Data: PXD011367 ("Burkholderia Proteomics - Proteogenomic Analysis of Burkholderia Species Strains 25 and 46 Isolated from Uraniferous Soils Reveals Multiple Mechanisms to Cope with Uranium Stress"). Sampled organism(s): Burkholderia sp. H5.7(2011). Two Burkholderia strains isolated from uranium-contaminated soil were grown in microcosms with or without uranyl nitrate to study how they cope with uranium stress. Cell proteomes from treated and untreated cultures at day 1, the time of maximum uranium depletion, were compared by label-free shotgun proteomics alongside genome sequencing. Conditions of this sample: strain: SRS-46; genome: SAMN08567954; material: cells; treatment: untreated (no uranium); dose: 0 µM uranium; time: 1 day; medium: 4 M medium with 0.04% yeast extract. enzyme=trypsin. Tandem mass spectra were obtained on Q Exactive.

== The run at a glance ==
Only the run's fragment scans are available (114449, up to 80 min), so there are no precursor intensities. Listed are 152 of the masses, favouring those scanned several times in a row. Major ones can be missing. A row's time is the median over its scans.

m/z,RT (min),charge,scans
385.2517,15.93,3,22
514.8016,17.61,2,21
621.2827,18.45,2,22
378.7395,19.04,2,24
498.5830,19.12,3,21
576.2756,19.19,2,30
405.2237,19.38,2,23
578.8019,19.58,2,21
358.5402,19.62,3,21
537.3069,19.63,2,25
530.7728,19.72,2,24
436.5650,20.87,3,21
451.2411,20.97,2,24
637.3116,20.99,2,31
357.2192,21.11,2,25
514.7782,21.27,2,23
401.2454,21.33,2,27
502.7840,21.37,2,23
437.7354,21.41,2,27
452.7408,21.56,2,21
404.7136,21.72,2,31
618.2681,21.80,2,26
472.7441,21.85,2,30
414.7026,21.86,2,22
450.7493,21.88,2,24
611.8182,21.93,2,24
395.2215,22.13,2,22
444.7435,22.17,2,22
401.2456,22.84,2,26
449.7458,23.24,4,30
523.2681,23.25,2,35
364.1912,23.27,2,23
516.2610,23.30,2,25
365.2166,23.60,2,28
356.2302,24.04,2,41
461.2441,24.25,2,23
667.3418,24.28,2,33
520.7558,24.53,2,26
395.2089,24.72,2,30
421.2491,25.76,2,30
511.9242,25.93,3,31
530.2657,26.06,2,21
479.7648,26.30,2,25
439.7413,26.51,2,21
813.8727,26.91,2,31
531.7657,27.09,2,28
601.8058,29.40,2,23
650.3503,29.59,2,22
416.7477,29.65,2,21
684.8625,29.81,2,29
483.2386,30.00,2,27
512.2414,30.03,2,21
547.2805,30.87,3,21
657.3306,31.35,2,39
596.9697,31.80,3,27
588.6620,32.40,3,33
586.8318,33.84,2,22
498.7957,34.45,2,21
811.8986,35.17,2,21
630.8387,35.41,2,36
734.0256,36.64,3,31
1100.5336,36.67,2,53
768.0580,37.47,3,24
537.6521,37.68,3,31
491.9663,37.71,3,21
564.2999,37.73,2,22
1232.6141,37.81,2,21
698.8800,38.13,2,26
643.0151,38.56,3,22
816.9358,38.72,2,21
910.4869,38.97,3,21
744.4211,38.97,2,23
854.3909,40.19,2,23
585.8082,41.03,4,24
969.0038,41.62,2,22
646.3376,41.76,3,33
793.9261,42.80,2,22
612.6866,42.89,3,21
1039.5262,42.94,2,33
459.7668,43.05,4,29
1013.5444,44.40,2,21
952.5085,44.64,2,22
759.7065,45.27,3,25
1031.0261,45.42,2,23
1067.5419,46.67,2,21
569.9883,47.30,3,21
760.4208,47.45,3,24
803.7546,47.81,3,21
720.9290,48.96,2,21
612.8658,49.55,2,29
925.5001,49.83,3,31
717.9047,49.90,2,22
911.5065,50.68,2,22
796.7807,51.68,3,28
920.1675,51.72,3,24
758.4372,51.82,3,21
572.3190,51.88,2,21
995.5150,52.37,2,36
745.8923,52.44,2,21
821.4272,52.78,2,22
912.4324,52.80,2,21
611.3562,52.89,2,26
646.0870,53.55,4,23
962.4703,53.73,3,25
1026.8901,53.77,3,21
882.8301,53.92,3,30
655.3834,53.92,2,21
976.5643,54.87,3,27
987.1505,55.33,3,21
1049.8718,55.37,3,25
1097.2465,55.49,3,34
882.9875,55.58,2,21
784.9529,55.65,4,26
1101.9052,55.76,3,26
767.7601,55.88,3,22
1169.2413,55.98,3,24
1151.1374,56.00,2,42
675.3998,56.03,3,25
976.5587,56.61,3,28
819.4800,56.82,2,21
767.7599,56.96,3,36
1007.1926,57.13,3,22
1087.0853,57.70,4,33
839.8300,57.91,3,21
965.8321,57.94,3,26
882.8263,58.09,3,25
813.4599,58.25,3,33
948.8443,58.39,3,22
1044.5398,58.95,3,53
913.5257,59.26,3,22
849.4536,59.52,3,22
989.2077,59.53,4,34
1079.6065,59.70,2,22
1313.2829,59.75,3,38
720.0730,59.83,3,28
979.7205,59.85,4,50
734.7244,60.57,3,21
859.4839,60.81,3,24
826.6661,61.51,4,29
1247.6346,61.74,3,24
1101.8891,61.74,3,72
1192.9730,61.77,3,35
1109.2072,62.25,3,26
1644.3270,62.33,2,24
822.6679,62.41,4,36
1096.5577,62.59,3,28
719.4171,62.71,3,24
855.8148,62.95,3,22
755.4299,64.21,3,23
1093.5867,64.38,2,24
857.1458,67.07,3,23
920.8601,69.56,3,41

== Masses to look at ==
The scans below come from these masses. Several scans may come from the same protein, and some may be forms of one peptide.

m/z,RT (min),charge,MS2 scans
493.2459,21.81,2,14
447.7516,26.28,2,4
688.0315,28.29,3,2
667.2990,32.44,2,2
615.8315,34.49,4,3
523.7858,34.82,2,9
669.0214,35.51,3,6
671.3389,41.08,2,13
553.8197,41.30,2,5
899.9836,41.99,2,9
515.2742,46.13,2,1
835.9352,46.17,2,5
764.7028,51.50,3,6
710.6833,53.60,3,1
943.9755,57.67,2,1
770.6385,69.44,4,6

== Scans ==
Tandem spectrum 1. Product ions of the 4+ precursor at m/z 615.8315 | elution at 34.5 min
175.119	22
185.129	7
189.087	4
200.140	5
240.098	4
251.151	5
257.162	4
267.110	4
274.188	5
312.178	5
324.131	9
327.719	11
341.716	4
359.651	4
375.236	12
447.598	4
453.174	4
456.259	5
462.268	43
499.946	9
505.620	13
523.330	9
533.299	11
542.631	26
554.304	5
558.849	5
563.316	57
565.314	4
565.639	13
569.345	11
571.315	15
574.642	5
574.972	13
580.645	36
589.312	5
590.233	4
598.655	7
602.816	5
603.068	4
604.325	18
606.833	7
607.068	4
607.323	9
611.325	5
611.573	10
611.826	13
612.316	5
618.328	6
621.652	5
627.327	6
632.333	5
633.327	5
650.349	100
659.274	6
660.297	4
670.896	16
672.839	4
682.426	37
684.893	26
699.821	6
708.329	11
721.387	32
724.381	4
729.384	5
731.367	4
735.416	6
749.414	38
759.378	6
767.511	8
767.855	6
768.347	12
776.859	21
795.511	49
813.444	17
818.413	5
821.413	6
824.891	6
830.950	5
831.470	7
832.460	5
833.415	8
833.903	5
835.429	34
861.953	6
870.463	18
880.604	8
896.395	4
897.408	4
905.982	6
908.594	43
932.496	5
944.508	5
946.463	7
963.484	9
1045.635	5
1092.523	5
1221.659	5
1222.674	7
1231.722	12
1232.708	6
Marked peaks:
- 650.349: y6
- 563.316: y5
- 795.511: b7
- 462.268: y4
- 908.594: b8
- 749.414: b13++
- 682.426: b6
- 580.645: b15+++
- 835.429: y8
- 721.387: y7
- 542.631: b14+++
- 684.893: b12++
- 175.119: y1
- 776.859: y14++
- 604.325: b16+++
- 870.463: b15++
- 813.444: b14++
- 611.826: p-NH3++++ isotope
- 768.347: y14-NH3++
- 375.236: y3
- 1231.722: b11
- 569.345: b5
- 708.329: y13++
- 611.573: p-NH3++++
- 324.131: internal-HAD
- 499.946: b13+++
- 963.484: y9
- 523.330: b9++
- 767.511: a7
- 880.604: a8
- 185.129: b2
- 946.463: y9-NH3
- 699.821: y13-NH3++
- 767.855: y14-H2O++
- 824.891: y15-NH3++
- 905.982: b16++
- 861.953: b15-NH3++
- 274.188: y2
- 456.259: b4
- 1092.523: y10
- 251.151: internal-LH
- 558.849: b10++
- 611.325: p-H2O++++
- 632.333: y6-H2O
- 341.716: b6++
- 189.087: internal-ST
- 267.110: internal-HE
- 257.162: y2-NH3
- 453.174: internal-ADHE
ID: ALDRILILHADHEQNASTSTVR (confidence 99%)
From: Citrate synthase (gltA, A0A118UJ38, Burkholderia ubonensis)

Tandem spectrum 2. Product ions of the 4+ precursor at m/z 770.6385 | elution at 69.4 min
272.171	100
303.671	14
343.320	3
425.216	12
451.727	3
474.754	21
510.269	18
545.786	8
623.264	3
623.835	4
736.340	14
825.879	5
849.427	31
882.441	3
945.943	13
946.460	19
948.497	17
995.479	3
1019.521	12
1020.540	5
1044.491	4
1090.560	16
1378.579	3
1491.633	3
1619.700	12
Marked peaks:
- 272.171: y2
- 849.427: b8
- 474.754: b9++
- 510.269: b10++
- 948.497: b9
- 1090.560: b11
- 736.340: b7
- 945.943: y17++
- 1019.521: b10
- 425.216: b8++
- 545.786: b11++
- 623.835: b13++
- 1044.491: y9
- 623.264: b6
- 995.479: y18++
ID: DAHPMAILVAAVGALSAFYHDSLDINDPR (confidence 90%)
From: Citrate synthase (gltA, A0A118UJ38, Burkholderia ubonensis)

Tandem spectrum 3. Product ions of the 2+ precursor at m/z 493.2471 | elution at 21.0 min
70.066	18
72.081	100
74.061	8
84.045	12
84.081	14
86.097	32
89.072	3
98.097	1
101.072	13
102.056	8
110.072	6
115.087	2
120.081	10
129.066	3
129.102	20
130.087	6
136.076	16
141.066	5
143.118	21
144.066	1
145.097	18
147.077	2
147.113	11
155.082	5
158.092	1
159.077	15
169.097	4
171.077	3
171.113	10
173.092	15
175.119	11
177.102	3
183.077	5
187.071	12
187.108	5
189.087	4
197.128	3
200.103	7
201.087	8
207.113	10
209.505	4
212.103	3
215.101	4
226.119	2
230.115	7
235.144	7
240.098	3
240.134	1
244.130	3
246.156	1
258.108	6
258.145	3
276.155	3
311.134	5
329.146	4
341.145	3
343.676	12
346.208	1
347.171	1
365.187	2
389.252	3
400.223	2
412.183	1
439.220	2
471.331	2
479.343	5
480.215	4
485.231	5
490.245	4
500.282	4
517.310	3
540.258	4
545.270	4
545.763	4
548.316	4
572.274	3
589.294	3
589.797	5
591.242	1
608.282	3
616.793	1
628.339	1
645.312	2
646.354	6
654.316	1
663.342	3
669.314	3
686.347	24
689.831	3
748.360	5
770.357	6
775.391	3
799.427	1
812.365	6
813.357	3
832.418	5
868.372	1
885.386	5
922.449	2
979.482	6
Marked peaks:
- 86.097: imm(L/I)
- 686.347: y6
- 129.102: y1-H2O
- 70.066: imm(P)
- 159.077: a2
- 84.081: imm(K-NH3)
- 101.072: imm(Q)
- 84.045: imm(E-H2O)
- 187.071: b2
- 343.676: y6++
- 147.113: y1
- 102.056: imm(E)
- 130.087: y1-NH3
- 311.134: internal-EAQ-H2O
- 329.146: internal-EAQ
- 589.294: y5
- 258.145: y2-NH3
- 669.314: y6-NH3
- 341.145: internal-PNE
- 400.223: y7++
- 412.183: internal-PNEA
- 346.208: y3
- 799.427: y7
ID: GELPNEAQK (confidence 90%)
From: Citrate synthase (gltA, A0A118UJ38, Burkholderia ubonensis)
Further peaks fit a co-eluting peptide: TAGFQDAM[+15.9949]K (2+), giving b2 173.092, b3 230.115, y3 365.187, y4 480.215, y7 812.365

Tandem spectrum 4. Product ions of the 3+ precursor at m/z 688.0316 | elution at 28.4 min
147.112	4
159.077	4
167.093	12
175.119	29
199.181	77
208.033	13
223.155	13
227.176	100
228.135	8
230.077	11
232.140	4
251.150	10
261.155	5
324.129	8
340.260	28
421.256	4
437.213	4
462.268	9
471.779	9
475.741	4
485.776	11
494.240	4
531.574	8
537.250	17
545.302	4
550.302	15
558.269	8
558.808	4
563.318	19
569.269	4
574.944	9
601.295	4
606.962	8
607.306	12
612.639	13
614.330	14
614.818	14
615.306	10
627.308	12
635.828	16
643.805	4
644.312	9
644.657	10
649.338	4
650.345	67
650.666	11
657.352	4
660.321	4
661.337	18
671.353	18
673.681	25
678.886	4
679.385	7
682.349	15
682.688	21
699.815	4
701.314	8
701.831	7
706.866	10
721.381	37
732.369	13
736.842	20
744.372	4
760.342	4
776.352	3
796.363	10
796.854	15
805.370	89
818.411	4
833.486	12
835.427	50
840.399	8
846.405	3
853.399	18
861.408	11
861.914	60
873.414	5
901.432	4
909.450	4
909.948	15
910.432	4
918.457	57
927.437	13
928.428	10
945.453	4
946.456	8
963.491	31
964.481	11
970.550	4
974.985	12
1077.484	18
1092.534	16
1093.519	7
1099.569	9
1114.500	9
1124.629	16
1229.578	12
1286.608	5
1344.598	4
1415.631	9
Marked peaks:
- 227.176: b2
- 805.370: y14++
- 199.181: a2
- 650.345: y6
- 861.914: y15++
- 918.457: y16++
- 835.427: y8
- 721.381: y7
- 963.491: y9
- 175.119: y1
- 340.260: b3
- 682.688: p-NH3+++ isotope
- 736.842: y13++
- 563.318: y5
- 671.353: b11++
- 853.399: y15-NH3++
- 1092.534: y10
- 550.302: b9++
- 796.854: y14-NH3++
- 682.349: p-NH3+++
- 909.948: y16-NH3++
- 614.330: b10++
- 612.639: y16+++
- 223.155: internal-LH-CO
- 974.985: y17++
- 1229.578: y11
- 833.486: b7
- 485.776: b8++
- 251.150: internal-LH
- 796.363: y14-H2O++
- 615.306: y11++
- 706.866: b12++
- 462.268: y4
- 574.944: y15+++
- 1099.569: b9
- 946.456: y9-NH3
- 701.314: y12++
- 818.411: y8-NH3
- 909.450: y16-H2O++
- 970.550: b8
- 494.240: internal-LHAD[+57.0215]
- 545.302: y5-H2O
- 159.077: internal-AS
ID: ILILHAD[+57.0215]HEQNASTSTVR (confidence 45%) / ILILHADH[+57.0215]EQNASTSTVR (confidence 15%) / ILILH[+57.0215]ADHEQNASTSTVR (confidence 10%)
From: Citrate synthase (gltA, A0A118UJ38, Burkholderia ubonensis), if the peptide is right

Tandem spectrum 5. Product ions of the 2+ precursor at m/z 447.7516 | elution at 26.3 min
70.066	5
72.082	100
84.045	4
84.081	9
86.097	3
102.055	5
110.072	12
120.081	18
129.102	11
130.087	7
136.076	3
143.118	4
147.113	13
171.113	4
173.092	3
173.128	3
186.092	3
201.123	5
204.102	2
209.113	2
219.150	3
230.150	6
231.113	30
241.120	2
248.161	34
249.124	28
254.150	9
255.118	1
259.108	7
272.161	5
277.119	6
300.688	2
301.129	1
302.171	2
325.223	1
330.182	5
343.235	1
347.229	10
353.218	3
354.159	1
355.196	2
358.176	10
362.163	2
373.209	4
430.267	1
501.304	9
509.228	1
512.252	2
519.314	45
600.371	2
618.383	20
Marked peaks:
- 72.082: imm(V)
- 519.314: y5
- 248.161: y2
- 249.124: a2
- 618.383: y6
- 120.081: imm(F)
- 147.113: y1
- 129.102: y1-H2O
- 347.229: y3
- 358.176: b3-H2O
- 84.081: imm(K-NH3)
- 254.150: internal-VAT-H2O
- 501.304: y5-H2O
- 259.108: b2-H2O
- 130.087: y1-NH3
- 230.150: y2-H2O
- 277.119: b2
- 272.161: internal-VAT
- 201.123: internal-TV
- 102.055: a1
- 171.113: internal-VA
- 373.209: internal-ATVT
- 143.118: internal-VA-CO
- 84.045: imm(E-H2O)
- 173.092: internal-AT
- 173.128: internal-TV-CO
- 300.688: y6-H2O++
- 600.371: y6-H2O
- 302.171: internal-TVT
- 430.267: y4-H2O
ID: EFVATVTK (confidence 99%)
From: Citrate synthase (gltA, A0A118UJ38, Burkholderia ubonensis)

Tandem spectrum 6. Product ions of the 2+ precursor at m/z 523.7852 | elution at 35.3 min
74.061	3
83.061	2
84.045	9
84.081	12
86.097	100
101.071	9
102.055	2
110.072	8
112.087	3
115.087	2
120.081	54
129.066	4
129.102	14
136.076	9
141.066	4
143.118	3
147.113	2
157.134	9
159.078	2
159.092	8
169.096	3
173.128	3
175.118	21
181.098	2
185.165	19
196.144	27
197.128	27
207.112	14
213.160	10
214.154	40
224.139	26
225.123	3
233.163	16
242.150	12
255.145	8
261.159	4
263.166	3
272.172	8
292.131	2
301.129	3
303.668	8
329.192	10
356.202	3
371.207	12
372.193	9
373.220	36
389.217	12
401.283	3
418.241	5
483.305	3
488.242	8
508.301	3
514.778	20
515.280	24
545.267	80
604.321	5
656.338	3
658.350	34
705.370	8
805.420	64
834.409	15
Marked peaks:
- 86.097: imm(L/I)
- 545.267: y5
- 805.420: y7
- 120.081: imm(F)
- 214.154: a2
- 373.220: y3
- 658.350: y6
- 224.139: b2-H2O
- 515.280: p-H2O++ isotope
- 175.118: y1
- 514.778: p-H2O++
- 233.163: internal-LF-CO
- 242.150: b2
- 389.217: b3
- 371.207: b3-H2O
- 372.193: b3-NH3
- 101.071: a1
- 84.045: imm(Q-NH3)
- 272.172: y2
- 255.145: y2-NH3
- 488.242: y4
- 261.159: internal-LF
- 74.061: imm(T)
- 225.123: b2-NH3
- 112.087: imm(R-NH3)
- 656.338: b6-H2O
ID: QLFIGDTPR (confidence 99%)
From: Citrate synthase (gltA, A0A118UJ38, Burkholderia ubonensis)

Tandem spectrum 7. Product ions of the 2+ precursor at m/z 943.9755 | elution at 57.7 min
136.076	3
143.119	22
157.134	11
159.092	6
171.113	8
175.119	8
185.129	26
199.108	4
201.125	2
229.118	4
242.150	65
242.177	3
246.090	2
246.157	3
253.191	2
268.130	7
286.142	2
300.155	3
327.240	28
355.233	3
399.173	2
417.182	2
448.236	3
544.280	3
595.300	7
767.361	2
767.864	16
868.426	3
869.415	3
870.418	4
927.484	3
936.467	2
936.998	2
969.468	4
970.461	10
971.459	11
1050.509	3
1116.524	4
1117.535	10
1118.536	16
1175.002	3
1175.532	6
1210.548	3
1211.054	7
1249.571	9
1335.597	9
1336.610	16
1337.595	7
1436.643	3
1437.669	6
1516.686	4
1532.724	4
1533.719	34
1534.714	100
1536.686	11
Marked peaks:
- 242.150: b3
- 327.240: a4
- 185.129: b2
- 157.134: a2
- 175.119: y1
- 268.130: internal-PTS-H2O
- 595.300: y5
- 1532.724: y13
- 1116.524: y9
- 969.468: y8
- 355.233: b4
- 448.236: y4
- 246.157: y2
- 868.426: y7
- 417.182: internal-PTSM
- 286.142: internal-PTS
ID: ALGIPTSMFTC[+57.0215]IFAMAR (confidence 99%)
From: Citrate synthase (gltA, A0A118UJ38, Burkholderia ubonensis)

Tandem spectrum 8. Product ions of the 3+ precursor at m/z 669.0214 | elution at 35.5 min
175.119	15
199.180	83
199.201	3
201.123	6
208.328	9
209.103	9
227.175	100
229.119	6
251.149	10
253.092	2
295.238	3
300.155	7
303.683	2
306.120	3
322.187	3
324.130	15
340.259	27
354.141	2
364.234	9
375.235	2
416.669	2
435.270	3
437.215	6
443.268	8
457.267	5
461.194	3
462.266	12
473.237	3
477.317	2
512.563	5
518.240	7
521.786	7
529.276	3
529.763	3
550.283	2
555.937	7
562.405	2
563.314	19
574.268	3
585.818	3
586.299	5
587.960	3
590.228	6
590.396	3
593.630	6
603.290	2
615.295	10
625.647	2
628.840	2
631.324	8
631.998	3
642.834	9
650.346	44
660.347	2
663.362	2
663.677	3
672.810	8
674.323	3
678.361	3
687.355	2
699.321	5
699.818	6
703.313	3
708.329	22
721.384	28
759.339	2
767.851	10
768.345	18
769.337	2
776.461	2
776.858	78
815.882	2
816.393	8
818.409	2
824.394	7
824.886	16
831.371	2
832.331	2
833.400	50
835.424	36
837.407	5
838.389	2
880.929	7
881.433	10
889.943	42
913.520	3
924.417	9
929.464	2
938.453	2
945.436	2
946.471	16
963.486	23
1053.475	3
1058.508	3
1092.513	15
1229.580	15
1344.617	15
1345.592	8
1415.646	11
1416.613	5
Relative to scan 1, this peptide measures about 455.25 Da lighter. Shared peaks include scan 1's y5, y6, y7, y8, y9, y10, y13++ and y14++. Shifted by that mass, divided by the ion's charge: that scan's b6 to 227.175 (b2 here), b7 to 340.259 (b3 here), b11 to 776.461 (b7 here), b12++ to 457.267 (b8++ here), b13++ to 521.786 (b9++ here).
Marked peaks:
- 227.175: b2
- 199.180: a2
- 776.858: y14++
- 833.400: y15++
- 650.346: y6
- 889.943: y16++
- 835.424: y8
- 721.384: y7
- 340.259: b3
- 963.486: y9
- 708.329: y13++
- 563.314: y5
- 768.345: y14-NH3++
- 946.471: y17++
- 824.886: y15-NH3++
- 1092.513: y10
- 175.119: y1
- 324.130: internal-HAD
- 1344.617: y12
- 1229.580: y11
- 462.266: y4
- 1415.646: y13
- 767.851: y14-H2O++
- 615.295: y11++
- 881.433: y16-NH3++
- 251.149: internal-LH
- 642.834: b11++
- 209.103: internal-HA
- 364.234: internal-ILH
- 631.324: y17+++
- 672.810: y12++
- 521.786: b9++
- 555.937: y15+++
- 880.929: y16-H2O++
- 824.394: y15-H2O++
- 201.123: internal-TV
- 593.630: y16+++
- 437.215: internal-LHAD
- 699.818: y13-NH3++
- 457.267: b8++
- 699.321: y13-H2O++
- 435.270: internal-ILHA
- 913.520: b8
- 322.187: internal-LHA
- 590.396: b5
- 473.237: y9-H2O++
- 585.818: b10++
- 678.361: b12++
- 562.405: a5
- 776.461: b7
- 818.409: y8-NH3
- 253.092: internal-DH
- 375.235: y3
- 477.317: internal-LILH
ID: ILILHADHEQNASTSTVR (confidence 99%)
From: Citrate synthase (gltA, A0A118UJ38, Burkholderia ubonensis)

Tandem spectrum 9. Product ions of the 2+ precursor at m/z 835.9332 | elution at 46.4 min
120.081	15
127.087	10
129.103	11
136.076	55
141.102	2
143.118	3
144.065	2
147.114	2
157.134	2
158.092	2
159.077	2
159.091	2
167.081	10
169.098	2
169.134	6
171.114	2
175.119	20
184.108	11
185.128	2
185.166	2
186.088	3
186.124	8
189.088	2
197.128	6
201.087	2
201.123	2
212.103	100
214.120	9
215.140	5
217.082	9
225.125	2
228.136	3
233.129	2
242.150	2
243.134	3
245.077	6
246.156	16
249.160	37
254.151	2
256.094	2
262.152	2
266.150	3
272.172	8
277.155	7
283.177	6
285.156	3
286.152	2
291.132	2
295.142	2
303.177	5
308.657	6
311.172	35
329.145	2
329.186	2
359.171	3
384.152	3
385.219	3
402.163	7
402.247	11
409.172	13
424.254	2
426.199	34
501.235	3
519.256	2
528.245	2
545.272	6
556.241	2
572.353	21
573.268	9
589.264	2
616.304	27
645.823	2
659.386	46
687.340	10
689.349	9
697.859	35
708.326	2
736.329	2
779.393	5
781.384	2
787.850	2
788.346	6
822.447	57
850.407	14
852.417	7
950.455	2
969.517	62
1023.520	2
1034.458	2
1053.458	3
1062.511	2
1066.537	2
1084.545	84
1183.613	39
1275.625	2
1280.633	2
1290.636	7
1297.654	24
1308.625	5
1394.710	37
Marked peaks:
- 212.103: internal-PN
- 1084.545: y9
- 969.517: y8
- 822.447: y7
- 136.076: imm(Y)
- 659.386: y6
- 1183.613: y10
- 1394.710: y12
- 249.160: a2
- 311.172: internal-PNV
- 697.859: y12++
- 426.199: internal-PNVD
- 1297.654: y11
- 572.353: y5
- 175.119: y1
- 120.081: imm(F)
- 402.247: y3
- 184.108: internal-PN-CO
- 214.120: internal-NV
- 689.349: y12-NH3++
- 573.268: internal-PNVDF
- 186.124: internal-NV-CO
- 277.155: b2
- 303.177: y2
- 779.393: y13++
- 228.136: internal-VQ
- 143.118: internal-GI-CO
- 385.219: y3-NH3
- 329.145: internal-NVD
- 736.329: internal-PNVDFY
- 171.114: internal-GI
- 1066.537: y9-H2O
- 1280.633: y11-NH3
- 286.152: y2-NH3
- 158.092: y1-NH3
ID: LYPNVDFYSGIVQR (confidence 99%)
From: Citrate synthase (gltA, A0A118UJ38, Burkholderia ubonensis)

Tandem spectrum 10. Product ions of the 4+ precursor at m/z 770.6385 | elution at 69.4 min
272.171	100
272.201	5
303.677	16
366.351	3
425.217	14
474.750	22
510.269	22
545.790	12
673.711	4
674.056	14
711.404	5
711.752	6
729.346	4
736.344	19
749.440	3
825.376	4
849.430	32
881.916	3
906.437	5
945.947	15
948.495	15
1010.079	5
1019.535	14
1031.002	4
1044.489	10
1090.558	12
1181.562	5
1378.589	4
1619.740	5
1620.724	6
Same precursor as scan 2 and at about the same time. The peaks in common include scan 2's b9++, b10, b10++, b11, b11++, y2, y9 and y17++.
Marked peaks:
- 272.171: y2
- 849.430: b8
- 474.750: b9++
- 510.269: b10++
- 736.344: b7
- 948.495: b9
- 945.947: y17++
- 425.217: b8++
- 1019.535: b10
- 1090.558: b11
- 545.790: b11++
- 1044.489: y9
- 1181.562: y10
- 729.346: y6
- 1031.002: y19++
- 825.376: y14++
- 881.916: y15++
ID: DAHPMAILVAAVGALSAFYHDSLDINDPR (confidence 90%)
From: Citrate synthase (gltA, A0A118UJ38, Burkholderia ubonensis)

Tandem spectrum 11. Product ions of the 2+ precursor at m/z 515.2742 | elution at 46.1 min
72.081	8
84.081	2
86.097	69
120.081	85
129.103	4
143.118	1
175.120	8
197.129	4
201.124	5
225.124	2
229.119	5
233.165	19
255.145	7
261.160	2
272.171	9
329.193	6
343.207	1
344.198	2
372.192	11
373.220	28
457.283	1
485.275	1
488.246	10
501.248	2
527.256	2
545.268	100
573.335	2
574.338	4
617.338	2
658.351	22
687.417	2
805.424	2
Relative to scan 6, the neutral mass is about 17.02 Da lighter. Recurring here: scan 6's y1, y2, y3, y4, y5, y6 and y7. Moved by the same mass: that scan's b2 to 225.124, b3 to 372.192.
Marked peaks:
- 545.268: y5
- 120.081: imm(F)
- 86.097: imm(L/I)
- 373.220: y3
- 658.351: y6
- 233.165: internal-LF-CO
- 372.192: b3
- 488.246: y4
- 272.171: y2
- 175.120: y1
- 255.145: y2-NH3
- 197.129: a2
- 527.256: y5-H2O
- 225.124: b2
- 344.198: a3
- 805.424: y7
- 261.160: internal-LF
- 457.283: a4
- 485.275: b4
ID: [-17.0265]-QLFIGDTPR (confidence 99%)
From: Citrate synthase (gltA, A0A118UJ38, Burkholderia ubonensis)

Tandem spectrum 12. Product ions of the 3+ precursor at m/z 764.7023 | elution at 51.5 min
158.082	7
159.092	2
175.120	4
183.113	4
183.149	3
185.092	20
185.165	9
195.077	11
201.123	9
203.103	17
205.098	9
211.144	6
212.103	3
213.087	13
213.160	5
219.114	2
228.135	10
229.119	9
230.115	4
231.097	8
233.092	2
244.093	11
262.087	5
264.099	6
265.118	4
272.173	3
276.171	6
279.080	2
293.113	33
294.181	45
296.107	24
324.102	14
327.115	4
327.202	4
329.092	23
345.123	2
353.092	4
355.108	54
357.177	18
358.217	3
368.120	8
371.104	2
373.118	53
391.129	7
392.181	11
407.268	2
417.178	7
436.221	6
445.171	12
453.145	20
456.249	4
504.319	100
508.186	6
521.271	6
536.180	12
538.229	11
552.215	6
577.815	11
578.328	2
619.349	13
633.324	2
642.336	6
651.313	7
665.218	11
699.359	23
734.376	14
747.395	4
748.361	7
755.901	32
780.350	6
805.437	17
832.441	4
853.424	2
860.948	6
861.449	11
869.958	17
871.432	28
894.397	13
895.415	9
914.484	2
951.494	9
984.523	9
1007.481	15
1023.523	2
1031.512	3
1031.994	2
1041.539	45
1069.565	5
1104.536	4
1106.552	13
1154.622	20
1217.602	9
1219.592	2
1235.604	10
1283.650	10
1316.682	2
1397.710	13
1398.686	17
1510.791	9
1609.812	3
Marked peaks:
- 504.319: y4
- 373.118: b3-H2O
- 294.181: y2
- 1041.539: y9
- 293.113: internal-YE
- 755.901: y13++
- 871.432: y7
- 296.107: internal-C[+57.0215]Y-CO
- 699.359: y12++
- 1154.622: y10
- 453.145: internal-C[+57.0215]YE
- 357.177: internal-LNE
- 869.958: y15++
- 805.437: y14++
- 203.103: a2
- 324.102: internal-C[+57.0215]Y
- 734.376: y6
- 213.087: b2-H2O
- 1397.710: y12
- 619.349: y5
- 536.180: b4-H2O
- 861.449: y15-NH3++
- 244.093: internal-NE
- 577.815: y10++
- 392.181: internal-YEV
- 665.218: b5-H2O
- 228.135: internal-LN
- 951.494: y16++
- 984.523: y8
- 1510.791: y13
- 201.123: internal-EV-CO
- 185.165: internal-VL-CO
- 229.119: internal-EV
- 231.097: b2
- 368.120: internal-HDD
- 391.129: b3
- 436.221: y7++
- 642.336: y11++
- 521.271: y9++
- 552.215: internal-C[+57.0215]YEV
- 860.948: y15-H2O++
- 211.144: internal-PL
- 276.171: y2-H2O
- 262.087: internal-TC[+57.0215]
- 213.160: internal-VL
- 327.202: internal-VLN
- 265.118: internal-YE-CO
- 747.395: y13-NH3++
- 456.249: internal-EVLN
- 1031.512: y17++
- 183.149: internal-PL-CO
- 853.424: y7-H2O
- 633.324: y11-H2O++
- 1023.523: y9-H2O
- 407.268: y3
ID: ETC[+57.0215]YEVLNELGLHDDPLFK (confidence 99%)
From: Citrate synthase (gltA, A0A118UJ38, Burkholderia ubonensis)

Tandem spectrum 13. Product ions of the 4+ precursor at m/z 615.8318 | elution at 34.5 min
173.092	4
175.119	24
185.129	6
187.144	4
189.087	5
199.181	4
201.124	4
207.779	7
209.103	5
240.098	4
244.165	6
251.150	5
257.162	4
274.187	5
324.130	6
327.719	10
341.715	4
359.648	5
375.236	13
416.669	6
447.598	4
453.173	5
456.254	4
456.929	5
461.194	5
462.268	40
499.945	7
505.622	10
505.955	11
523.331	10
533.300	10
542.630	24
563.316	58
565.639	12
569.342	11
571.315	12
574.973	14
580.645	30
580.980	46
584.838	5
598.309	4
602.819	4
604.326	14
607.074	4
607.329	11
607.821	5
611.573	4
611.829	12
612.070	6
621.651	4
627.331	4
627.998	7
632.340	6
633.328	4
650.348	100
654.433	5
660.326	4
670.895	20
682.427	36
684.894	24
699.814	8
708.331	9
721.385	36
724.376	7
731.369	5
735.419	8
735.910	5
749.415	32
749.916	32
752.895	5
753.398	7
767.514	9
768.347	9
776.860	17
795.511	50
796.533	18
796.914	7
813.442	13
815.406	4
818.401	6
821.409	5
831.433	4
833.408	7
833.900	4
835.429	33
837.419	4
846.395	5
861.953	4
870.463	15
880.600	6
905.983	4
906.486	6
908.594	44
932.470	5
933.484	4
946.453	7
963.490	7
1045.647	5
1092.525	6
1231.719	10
Same precursor as scan 1 and at about the same time. Recurring here: that scan's y5, y6, y7, y8, y9, y10, y13++ and y14++.
Marked peaks:
- 650.348: y6
- 563.316: y5
- 795.511: b7
- 580.980: b15+++ isotope
- 908.594: b8
- 462.268: y4
- 682.427: b6
- 721.385: y7
- 835.429: y8
- 749.916: b13++ isotope
- 749.415: b13++
- 580.645: b15+++
- 175.119: y1
- 684.894: b12++
- 542.630: b14+++
- 776.860: y14++
- 870.463: b15++
- 604.326: b16+++
- 375.236: y3
- 813.442: b14++
- 569.342: b5
- 523.331: b9++
- 1231.719: b11
- 767.514: a7
- 708.331: y13++
- 768.347: y14-NH3++
- 699.814: y13-NH3++
- 833.408: y15++
- 946.453: y9-NH3
- 963.490: y9
- 499.945: b13+++
- 880.600: a8
- 632.340: y6-H2O
- 185.129: b2
- 818.401: y8-NH3
- 1092.525: y10
- 906.486: b16++ isotope
- 324.130: internal-HAD
- 274.187: y2
- 456.929: b12+++
- 189.087: internal-ST
- 453.173: internal-ADHE
- 1045.647: b9
- 209.103: internal-HA
- 251.150: internal-LH
- 654.433: a6
- 456.254: b4
- 905.983: b16++
- 341.715: b6++
- 861.953: b15-NH3++
- 611.573: p-NH3++++
- 257.162: y2-NH3
- 201.124: internal-TV
ID: ALDRILILHADHEQNASTSTVR (confidence 99%)
From: Citrate synthase (gltA, A0A118UJ38, Burkholderia ubonensis)

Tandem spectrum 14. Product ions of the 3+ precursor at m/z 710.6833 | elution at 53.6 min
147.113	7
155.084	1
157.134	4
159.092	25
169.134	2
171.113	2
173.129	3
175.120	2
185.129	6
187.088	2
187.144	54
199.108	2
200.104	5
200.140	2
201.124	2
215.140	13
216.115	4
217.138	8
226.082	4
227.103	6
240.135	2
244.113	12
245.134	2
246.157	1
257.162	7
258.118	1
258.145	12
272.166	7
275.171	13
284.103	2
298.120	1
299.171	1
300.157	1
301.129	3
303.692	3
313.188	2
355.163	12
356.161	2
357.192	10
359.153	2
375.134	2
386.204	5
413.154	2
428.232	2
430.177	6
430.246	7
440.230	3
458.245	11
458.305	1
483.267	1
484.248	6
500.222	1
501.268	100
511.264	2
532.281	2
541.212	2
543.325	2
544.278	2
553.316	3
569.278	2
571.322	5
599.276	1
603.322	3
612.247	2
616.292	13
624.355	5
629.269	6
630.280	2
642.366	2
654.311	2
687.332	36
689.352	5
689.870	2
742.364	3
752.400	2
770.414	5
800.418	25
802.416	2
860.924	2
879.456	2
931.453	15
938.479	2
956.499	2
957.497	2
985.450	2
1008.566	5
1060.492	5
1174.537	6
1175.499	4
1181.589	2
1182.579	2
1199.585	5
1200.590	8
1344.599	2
Marked peaks:
- 501.268: y4
- 187.144: a2
- 687.332: y6
- 800.418: y7
- 159.092: imm(W)
- 931.453: y8
- 616.292: y5
- 215.140: b2
- 275.171: y2
- 355.163: internal-PEQ
- 258.145: y2-NH3
- 458.245: b4
- 357.192: internal-IGW
- 217.138: internal-MI-CO
- 430.246: a4
- 257.162: y2-H2O
- 272.166: b3
- 147.113: y1
- 227.103: internal-PE
- 1174.537: y10
- 484.248: y4-NH3
- 185.129: internal-IA
- 571.322: b5
- 624.355: b6-H2O
- 1199.585: b10
- 770.414: b7
- 1060.492: y9
- 200.104: internal-AQ
- 386.204: y3-H2O
- 157.134: internal-IA-CO
- 301.129: internal-WN
- 440.230: b4-H2O
- 553.316: b5-H2O
- 957.497: b8 isotope
- 956.499: b8
- 313.188: internal-IAQ
- 1182.579: b10-NH3
- 428.232: internal-GWIA
- 752.400: b7-H2O
- 375.134: internal-NEM
- 171.113: internal-IG
- 642.366: b6
- 245.134: internal-MI
- 1181.589: b10-H2O
- 938.479: b8-H2O
- 199.108: internal-PE-CO
- 500.222: internal-AQWN
- 599.276: y5-NH3
- 300.157: internal-IAD
ID: TIGWIAQWNEMIADPEQK (confidence 99%)
From: Citrate synthase (gltA, A0A118UJ38, Burkholderia ubonensis)

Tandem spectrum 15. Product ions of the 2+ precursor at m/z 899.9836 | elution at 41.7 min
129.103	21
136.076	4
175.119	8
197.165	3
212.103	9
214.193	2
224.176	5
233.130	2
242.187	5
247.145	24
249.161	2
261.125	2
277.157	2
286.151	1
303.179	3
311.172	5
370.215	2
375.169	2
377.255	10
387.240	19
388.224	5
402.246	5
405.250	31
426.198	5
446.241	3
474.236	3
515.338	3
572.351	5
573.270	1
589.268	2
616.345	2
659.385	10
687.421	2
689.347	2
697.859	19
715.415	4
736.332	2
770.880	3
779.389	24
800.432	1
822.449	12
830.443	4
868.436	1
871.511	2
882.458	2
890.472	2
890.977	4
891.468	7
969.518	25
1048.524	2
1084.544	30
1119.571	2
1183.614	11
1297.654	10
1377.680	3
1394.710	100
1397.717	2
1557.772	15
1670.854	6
Relative to scan 9, this peptide measures about 128.10 Da heavier. Shared peaks include scan 9's y7, y8, y9, y10, y11, y12, y12++ and y13++. Shifted by that mass: that scan's b2 to 405.250 (b3 here).
Marked peaks:
- 1394.710: y12
- 405.250: b3
- 1084.544: y9
- 969.518: y8
- 779.389: y13++
- 387.240: b3-H2O
- 697.859: y12++
- 1557.772: y13
- 822.449: y7
- 1183.614: y10
- 377.255: a3
- 1297.654: y11
- 659.385: y6
- 212.103: internal-PN
- 175.119: y1
- 891.468: p-NH3++
- 1670.854: y14
- 402.246: y3
- 242.187: b2
- 388.224: b3-NH3
- 311.172: internal-PNV
- 572.351: y5
- 426.198: internal-PNVD
- 224.176: b2-H2O
- 890.977: p-H2O++
- 136.076: imm(Y)
- 830.443: b7
- 715.415: b6
- 474.236: internal-YPNV
- 1377.680: y12-NH3
- 303.179: y2
- 770.880: y13-NH3++
- 375.169: internal-YPN
- 261.125: internal-YP
- 689.347: y12-NH3++
- 736.332: internal-PNVDFY
- 214.193: a2
- 233.130: internal-YP-CO
- 249.161: internal-LY-CO
- 687.421: a6
- 277.157: internal-LY
- 1397.717: b12
- 616.345: b5
- 573.270: internal-PNVDF
- 286.151: y2-NH3
ID: KLYPNVDFYSGIVQR (confidence 99%)
From: Citrate synthase (gltA, A0A118UJ38, Burkholderia ubonensis)

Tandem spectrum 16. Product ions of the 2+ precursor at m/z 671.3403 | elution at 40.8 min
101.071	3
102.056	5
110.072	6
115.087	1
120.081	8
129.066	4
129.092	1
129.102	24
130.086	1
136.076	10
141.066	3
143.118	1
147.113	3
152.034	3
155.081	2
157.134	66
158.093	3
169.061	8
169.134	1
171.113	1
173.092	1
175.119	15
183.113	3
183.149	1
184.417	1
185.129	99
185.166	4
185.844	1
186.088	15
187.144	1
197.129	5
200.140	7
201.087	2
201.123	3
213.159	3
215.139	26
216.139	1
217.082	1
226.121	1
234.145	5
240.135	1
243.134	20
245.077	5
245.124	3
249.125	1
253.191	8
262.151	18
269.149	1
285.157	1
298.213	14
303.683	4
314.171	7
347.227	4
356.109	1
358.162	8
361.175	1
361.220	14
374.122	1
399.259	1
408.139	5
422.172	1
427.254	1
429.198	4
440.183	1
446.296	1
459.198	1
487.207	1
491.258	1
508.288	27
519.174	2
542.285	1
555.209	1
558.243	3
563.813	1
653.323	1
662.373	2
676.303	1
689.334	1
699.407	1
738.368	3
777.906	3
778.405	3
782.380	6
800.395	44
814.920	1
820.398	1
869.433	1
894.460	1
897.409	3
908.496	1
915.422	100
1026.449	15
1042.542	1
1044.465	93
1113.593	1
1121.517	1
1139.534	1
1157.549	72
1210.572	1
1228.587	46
Marked peaks:
- 915.422: y7
- 185.129: b2
- 1044.465: y8
- 1157.549: y9
- 157.134: a2
- 1228.587: y10
- 800.395: y6
- 508.288: y4
- 215.139: internal-LE-CO
- 243.134: internal-LE
- 262.151: y2
- 1026.449: y8-H2O
- 175.119: y1
- 361.220: y3
- 298.213: b3
- 136.076: imm(Y)
- 358.162: internal-LED
- 120.081: imm(F)
- 314.171: internal-ALE
- 782.380: y6-H2O
- 245.077: internal-ED
- 408.139: internal-DEY
- 102.056: imm(E)
- 429.198: internal-ALED
- 245.124: y2-NH3
- 158.093: y1-NH3
- 897.409: y7-H2O
- 491.258: y4-NH3
- 374.122: internal-EDE
- 427.254: b4
- 1139.534: y9-H2O
- 1210.572: y10-H2O
- 487.207: internal-LEDE
- 440.183: internal-EYF
- 555.209: internal-DEYF
- 356.109: internal-EDE-H2O
- 217.082: internal-ED-CO
- 399.259: a4
- 422.172: internal-EYF-H2O
- 542.285: b5
ID: IALEDEYFVSR (confidence 99%)
From: Citrate synthase (gltA, A0A118UJ38, Burkholderia ubonensis)

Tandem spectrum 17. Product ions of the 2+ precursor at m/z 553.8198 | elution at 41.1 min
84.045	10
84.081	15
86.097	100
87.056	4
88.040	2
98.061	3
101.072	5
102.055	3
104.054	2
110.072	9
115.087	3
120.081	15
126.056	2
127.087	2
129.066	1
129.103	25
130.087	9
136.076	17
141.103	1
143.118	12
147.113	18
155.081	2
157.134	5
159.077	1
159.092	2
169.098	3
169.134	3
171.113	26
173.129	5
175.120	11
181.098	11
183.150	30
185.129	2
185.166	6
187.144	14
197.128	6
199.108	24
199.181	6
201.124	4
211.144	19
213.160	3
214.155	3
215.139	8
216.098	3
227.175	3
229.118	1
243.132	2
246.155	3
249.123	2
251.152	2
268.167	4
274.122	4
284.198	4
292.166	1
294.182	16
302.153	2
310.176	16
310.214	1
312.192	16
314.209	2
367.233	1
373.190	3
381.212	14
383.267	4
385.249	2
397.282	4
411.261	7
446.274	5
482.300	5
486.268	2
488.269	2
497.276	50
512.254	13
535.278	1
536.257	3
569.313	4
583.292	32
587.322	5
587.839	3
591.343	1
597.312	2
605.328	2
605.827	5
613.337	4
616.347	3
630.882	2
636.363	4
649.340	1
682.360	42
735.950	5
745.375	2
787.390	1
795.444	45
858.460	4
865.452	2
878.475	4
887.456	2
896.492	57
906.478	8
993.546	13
Marked peaks:
- 86.097: imm(L/I)
- 896.492: y8
- 497.276: y9++
- 795.444: y7
- 682.360: y6
- 583.292: y5
- 183.150: a2
- 171.113: internal-VA
- 129.103: y1-H2O
- 199.108: internal-PT
- 211.144: b2
- 147.113: y1
- 136.076: imm(Y)
- 294.182: b3-H2O
- 310.176: y2
- 312.192: b3
- 84.081: imm(K-NH3)
- 187.144: internal-TL-CO
- 381.212: y3
- 993.546: y9
- 512.254: y4
- 143.118: internal-VA-CO
- 181.098: internal-PT-H2O
- 130.087: y1-NH3
- 215.139: internal-TL
- 411.261: internal-PTLV
- 197.128: internal-TL-H2O
- 185.166: internal-LV-CO
- 482.300: internal-PTLVA
- 284.198: a3
- 274.122: internal-AMA
- 613.337: internal-PTLVAM
- 878.475: y8-H2O
- 213.160: internal-LV
- 373.190: internal-VAMA
- 488.269: y9-H2O++
- 302.153: internal-VAM
- 104.054: imm(M)
- 314.209: internal-TLV
- 292.166: y2-H2O
ID: LPTLVAMAYK (confidence 99%)
From: Citrate synthase (gltA, A0A118UJ38, Burkholderia ubonensis)

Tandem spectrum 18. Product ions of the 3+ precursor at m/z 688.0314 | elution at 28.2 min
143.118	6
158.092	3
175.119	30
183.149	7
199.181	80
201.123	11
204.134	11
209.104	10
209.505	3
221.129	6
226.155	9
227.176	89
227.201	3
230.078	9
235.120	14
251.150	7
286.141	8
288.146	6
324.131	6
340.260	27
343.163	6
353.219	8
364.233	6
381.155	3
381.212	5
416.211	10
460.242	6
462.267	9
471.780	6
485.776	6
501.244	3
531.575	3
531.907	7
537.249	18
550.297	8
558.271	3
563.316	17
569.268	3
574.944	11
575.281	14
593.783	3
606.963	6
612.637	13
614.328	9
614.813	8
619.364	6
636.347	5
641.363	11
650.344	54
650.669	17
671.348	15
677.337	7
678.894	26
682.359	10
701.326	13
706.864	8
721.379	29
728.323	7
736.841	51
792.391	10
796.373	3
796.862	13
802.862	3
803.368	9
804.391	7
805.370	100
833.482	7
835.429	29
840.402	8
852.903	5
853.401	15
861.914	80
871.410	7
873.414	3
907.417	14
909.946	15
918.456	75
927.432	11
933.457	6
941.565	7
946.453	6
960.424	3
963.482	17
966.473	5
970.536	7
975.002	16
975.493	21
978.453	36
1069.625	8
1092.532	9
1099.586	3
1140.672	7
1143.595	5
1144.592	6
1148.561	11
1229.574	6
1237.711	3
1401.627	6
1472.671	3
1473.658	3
Relative to scan 8, the neutral mass is about 57.03 Da heavier. Shared peaks include scan 8's y4, y5, y6, y7, y8, y9, y10 and y11. Moved by the same mass, divided by the ion's charge: scan 8's b7 to 833.482, b8 to 970.536, b8++ to 485.776, b9++ to 550.297, b10++ to 614.328.
Marked peaks:
- 805.370: y14++
- 227.176: b2
- 861.914: y15++
- 199.181: a2
- 918.456: y16++
- 650.344: y6
- 736.841: y13++
- 175.119: y1
- 721.379: y7
- 835.429: y8
- 340.260: b3
- 963.482: y9
- 563.316: y5
- 975.002: y17++
- 853.401: y15-NH3++
- 671.348: b11++
- 909.946: y16-NH3++
- 575.281: y15+++ isotope
- 612.637: y16+++
- 796.862: y14-NH3++
- 701.326: y12++
- 201.123: internal-TV
- 574.944: y15+++
- 682.359: p-NH3+++
- 792.391: b14-NH3++
- 209.104: internal-HA
- 614.328: b10++
- 1092.532: y10
- 462.267: y4
- 550.297: b9++
- 706.864: b12++
- 728.323: y13-NH3++
- 833.482: b7
- 251.150: internal-LH
- 970.536: b8
- 1401.627: y12
- 485.776: b8++
- 946.453: y9-NH3
- 364.233: internal-ILH
- 1229.574: y11
- 852.903: y15-H2O++
- 966.473: y17-NH3++
- 1099.586: b9
- 381.155: internal-HAD[+57.0215]
- 158.092: y1-NH3
- 796.373: y14-H2O++
- 1472.671: y13
ID: ILILHAD[+57.0215]HEQNASTSTVR (confidence 80%) / ILILHADH[+57.0215]EQNASTSTVR (confidence 10%)
From: Citrate synthase (gltA, A0A118UJ38, Burkholderia ubonensis)

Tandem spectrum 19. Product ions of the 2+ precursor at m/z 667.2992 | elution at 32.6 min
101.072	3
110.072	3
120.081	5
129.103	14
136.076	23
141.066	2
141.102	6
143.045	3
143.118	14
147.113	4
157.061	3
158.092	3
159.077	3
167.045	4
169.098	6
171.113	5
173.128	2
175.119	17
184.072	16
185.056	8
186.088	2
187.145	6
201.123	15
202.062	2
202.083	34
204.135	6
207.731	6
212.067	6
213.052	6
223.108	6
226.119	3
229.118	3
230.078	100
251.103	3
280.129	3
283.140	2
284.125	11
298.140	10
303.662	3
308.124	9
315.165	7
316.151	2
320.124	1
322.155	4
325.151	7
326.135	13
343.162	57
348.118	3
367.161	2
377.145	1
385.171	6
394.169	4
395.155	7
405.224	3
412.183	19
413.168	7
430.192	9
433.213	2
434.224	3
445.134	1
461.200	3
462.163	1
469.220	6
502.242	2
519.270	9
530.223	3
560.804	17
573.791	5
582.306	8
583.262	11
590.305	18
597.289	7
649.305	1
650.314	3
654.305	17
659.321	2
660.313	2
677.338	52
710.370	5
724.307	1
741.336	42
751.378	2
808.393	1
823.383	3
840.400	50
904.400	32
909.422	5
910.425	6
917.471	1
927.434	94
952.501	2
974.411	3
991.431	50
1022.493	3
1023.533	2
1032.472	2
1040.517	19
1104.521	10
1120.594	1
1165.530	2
Marked peaks:
- 230.078: b2
- 927.434: y8-CH4SO
- 343.162: b3
- 677.338: y6-CH4SO
- 840.400: y7-CH4SO
- 991.431: y8
- 741.336: y6
- 202.083: a2
- 904.400: y7
- 136.076: imm(Y)
- 412.183: b4-H2O
- 1040.517: y9-CH4SO
- 590.305: y5-CH4SO
- 654.305: y5
- 175.119: y1
- 201.123: internal-LS
- 326.135: b3-NH3
- 583.262: y4
- 298.140: internal-DLS-H2O
- 1104.521: y9
- 430.192: b4
- 519.270: y4-CH4SO
- 325.151: b3-H2O
- 315.165: a3
- 413.168: b4-NH3
- 213.052: b2-NH3
- 212.067: b2-H2O
- 469.220: y3
- 223.108: internal-SY-CO
- 120.081: imm(F)
- 322.155: y2
- 405.224: y3-CH4SO
- 251.103: internal-SY
- 159.077: internal-SA
- 229.118: internal-DL
- 974.411: y8-NH3
- 158.092: y1-NH3
- 173.128: internal-LS-CO
- 141.066: internal-SA-H2O
- 316.151: internal-DLS
- 186.088: internal-AN
- 724.307: y6-NH3
ID: NDLSYSANFM[+15.9949]R (confidence 99%)
From: Citrate synthase (gltA, A0A118UJ38, Burkholderia ubonensis)

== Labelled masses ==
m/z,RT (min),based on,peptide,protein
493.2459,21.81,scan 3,GELPNEAQK,gltA
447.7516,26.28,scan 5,EFVATVTK,gltA
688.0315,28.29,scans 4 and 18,ILILHAD[+57.0215]HEQNASTSTVR (site uncertain),gltA
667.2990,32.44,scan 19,NDLSYSANFM[+15.9949]R,gltA
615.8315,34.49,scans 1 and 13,ALDRILILHADHEQNASTSTVR,gltA
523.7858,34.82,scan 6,QLFIGDTPR,gltA
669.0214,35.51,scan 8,ILILHADHEQNASTSTVR,gltA
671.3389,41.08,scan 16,IALEDEYFVSR,gltA
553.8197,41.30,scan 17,LPTLVAMAYK,gltA
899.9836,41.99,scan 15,KLYPNVDFYSGIVQR,gltA
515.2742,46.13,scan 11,[-17.0265]-QLFIGDTPR,gltA
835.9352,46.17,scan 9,LYPNVDFYSGIVQR,gltA
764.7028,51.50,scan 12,ETC[+57.0215]YEVLNELGLHDDPLFK,gltA
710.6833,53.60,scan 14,TIGWIAQWNEMIADPEQK,gltA
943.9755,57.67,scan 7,ALGIPTSMFTC[+57.0215]IFAMAR,gltA
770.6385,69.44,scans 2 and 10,DAHPMAILVAAVGALSAFYHDSLDINDPR,gltA

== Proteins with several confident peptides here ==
- Scans 1, 2, 3, 5, 6, 7, 8, 9, 10, 11, 12, 13, 14, 15, 16, 17, 18 and 19: 14 peptides of Citrate synthase (gltA, A0A118UJ38, Burkholderia ubonensis). These scans cover residues 97-105, 107-114, 132-160, 173-182, 194-204, 223-244, 325-343, 351-411 and 417-425 of its 433 residues. Scan 4 may belong here too.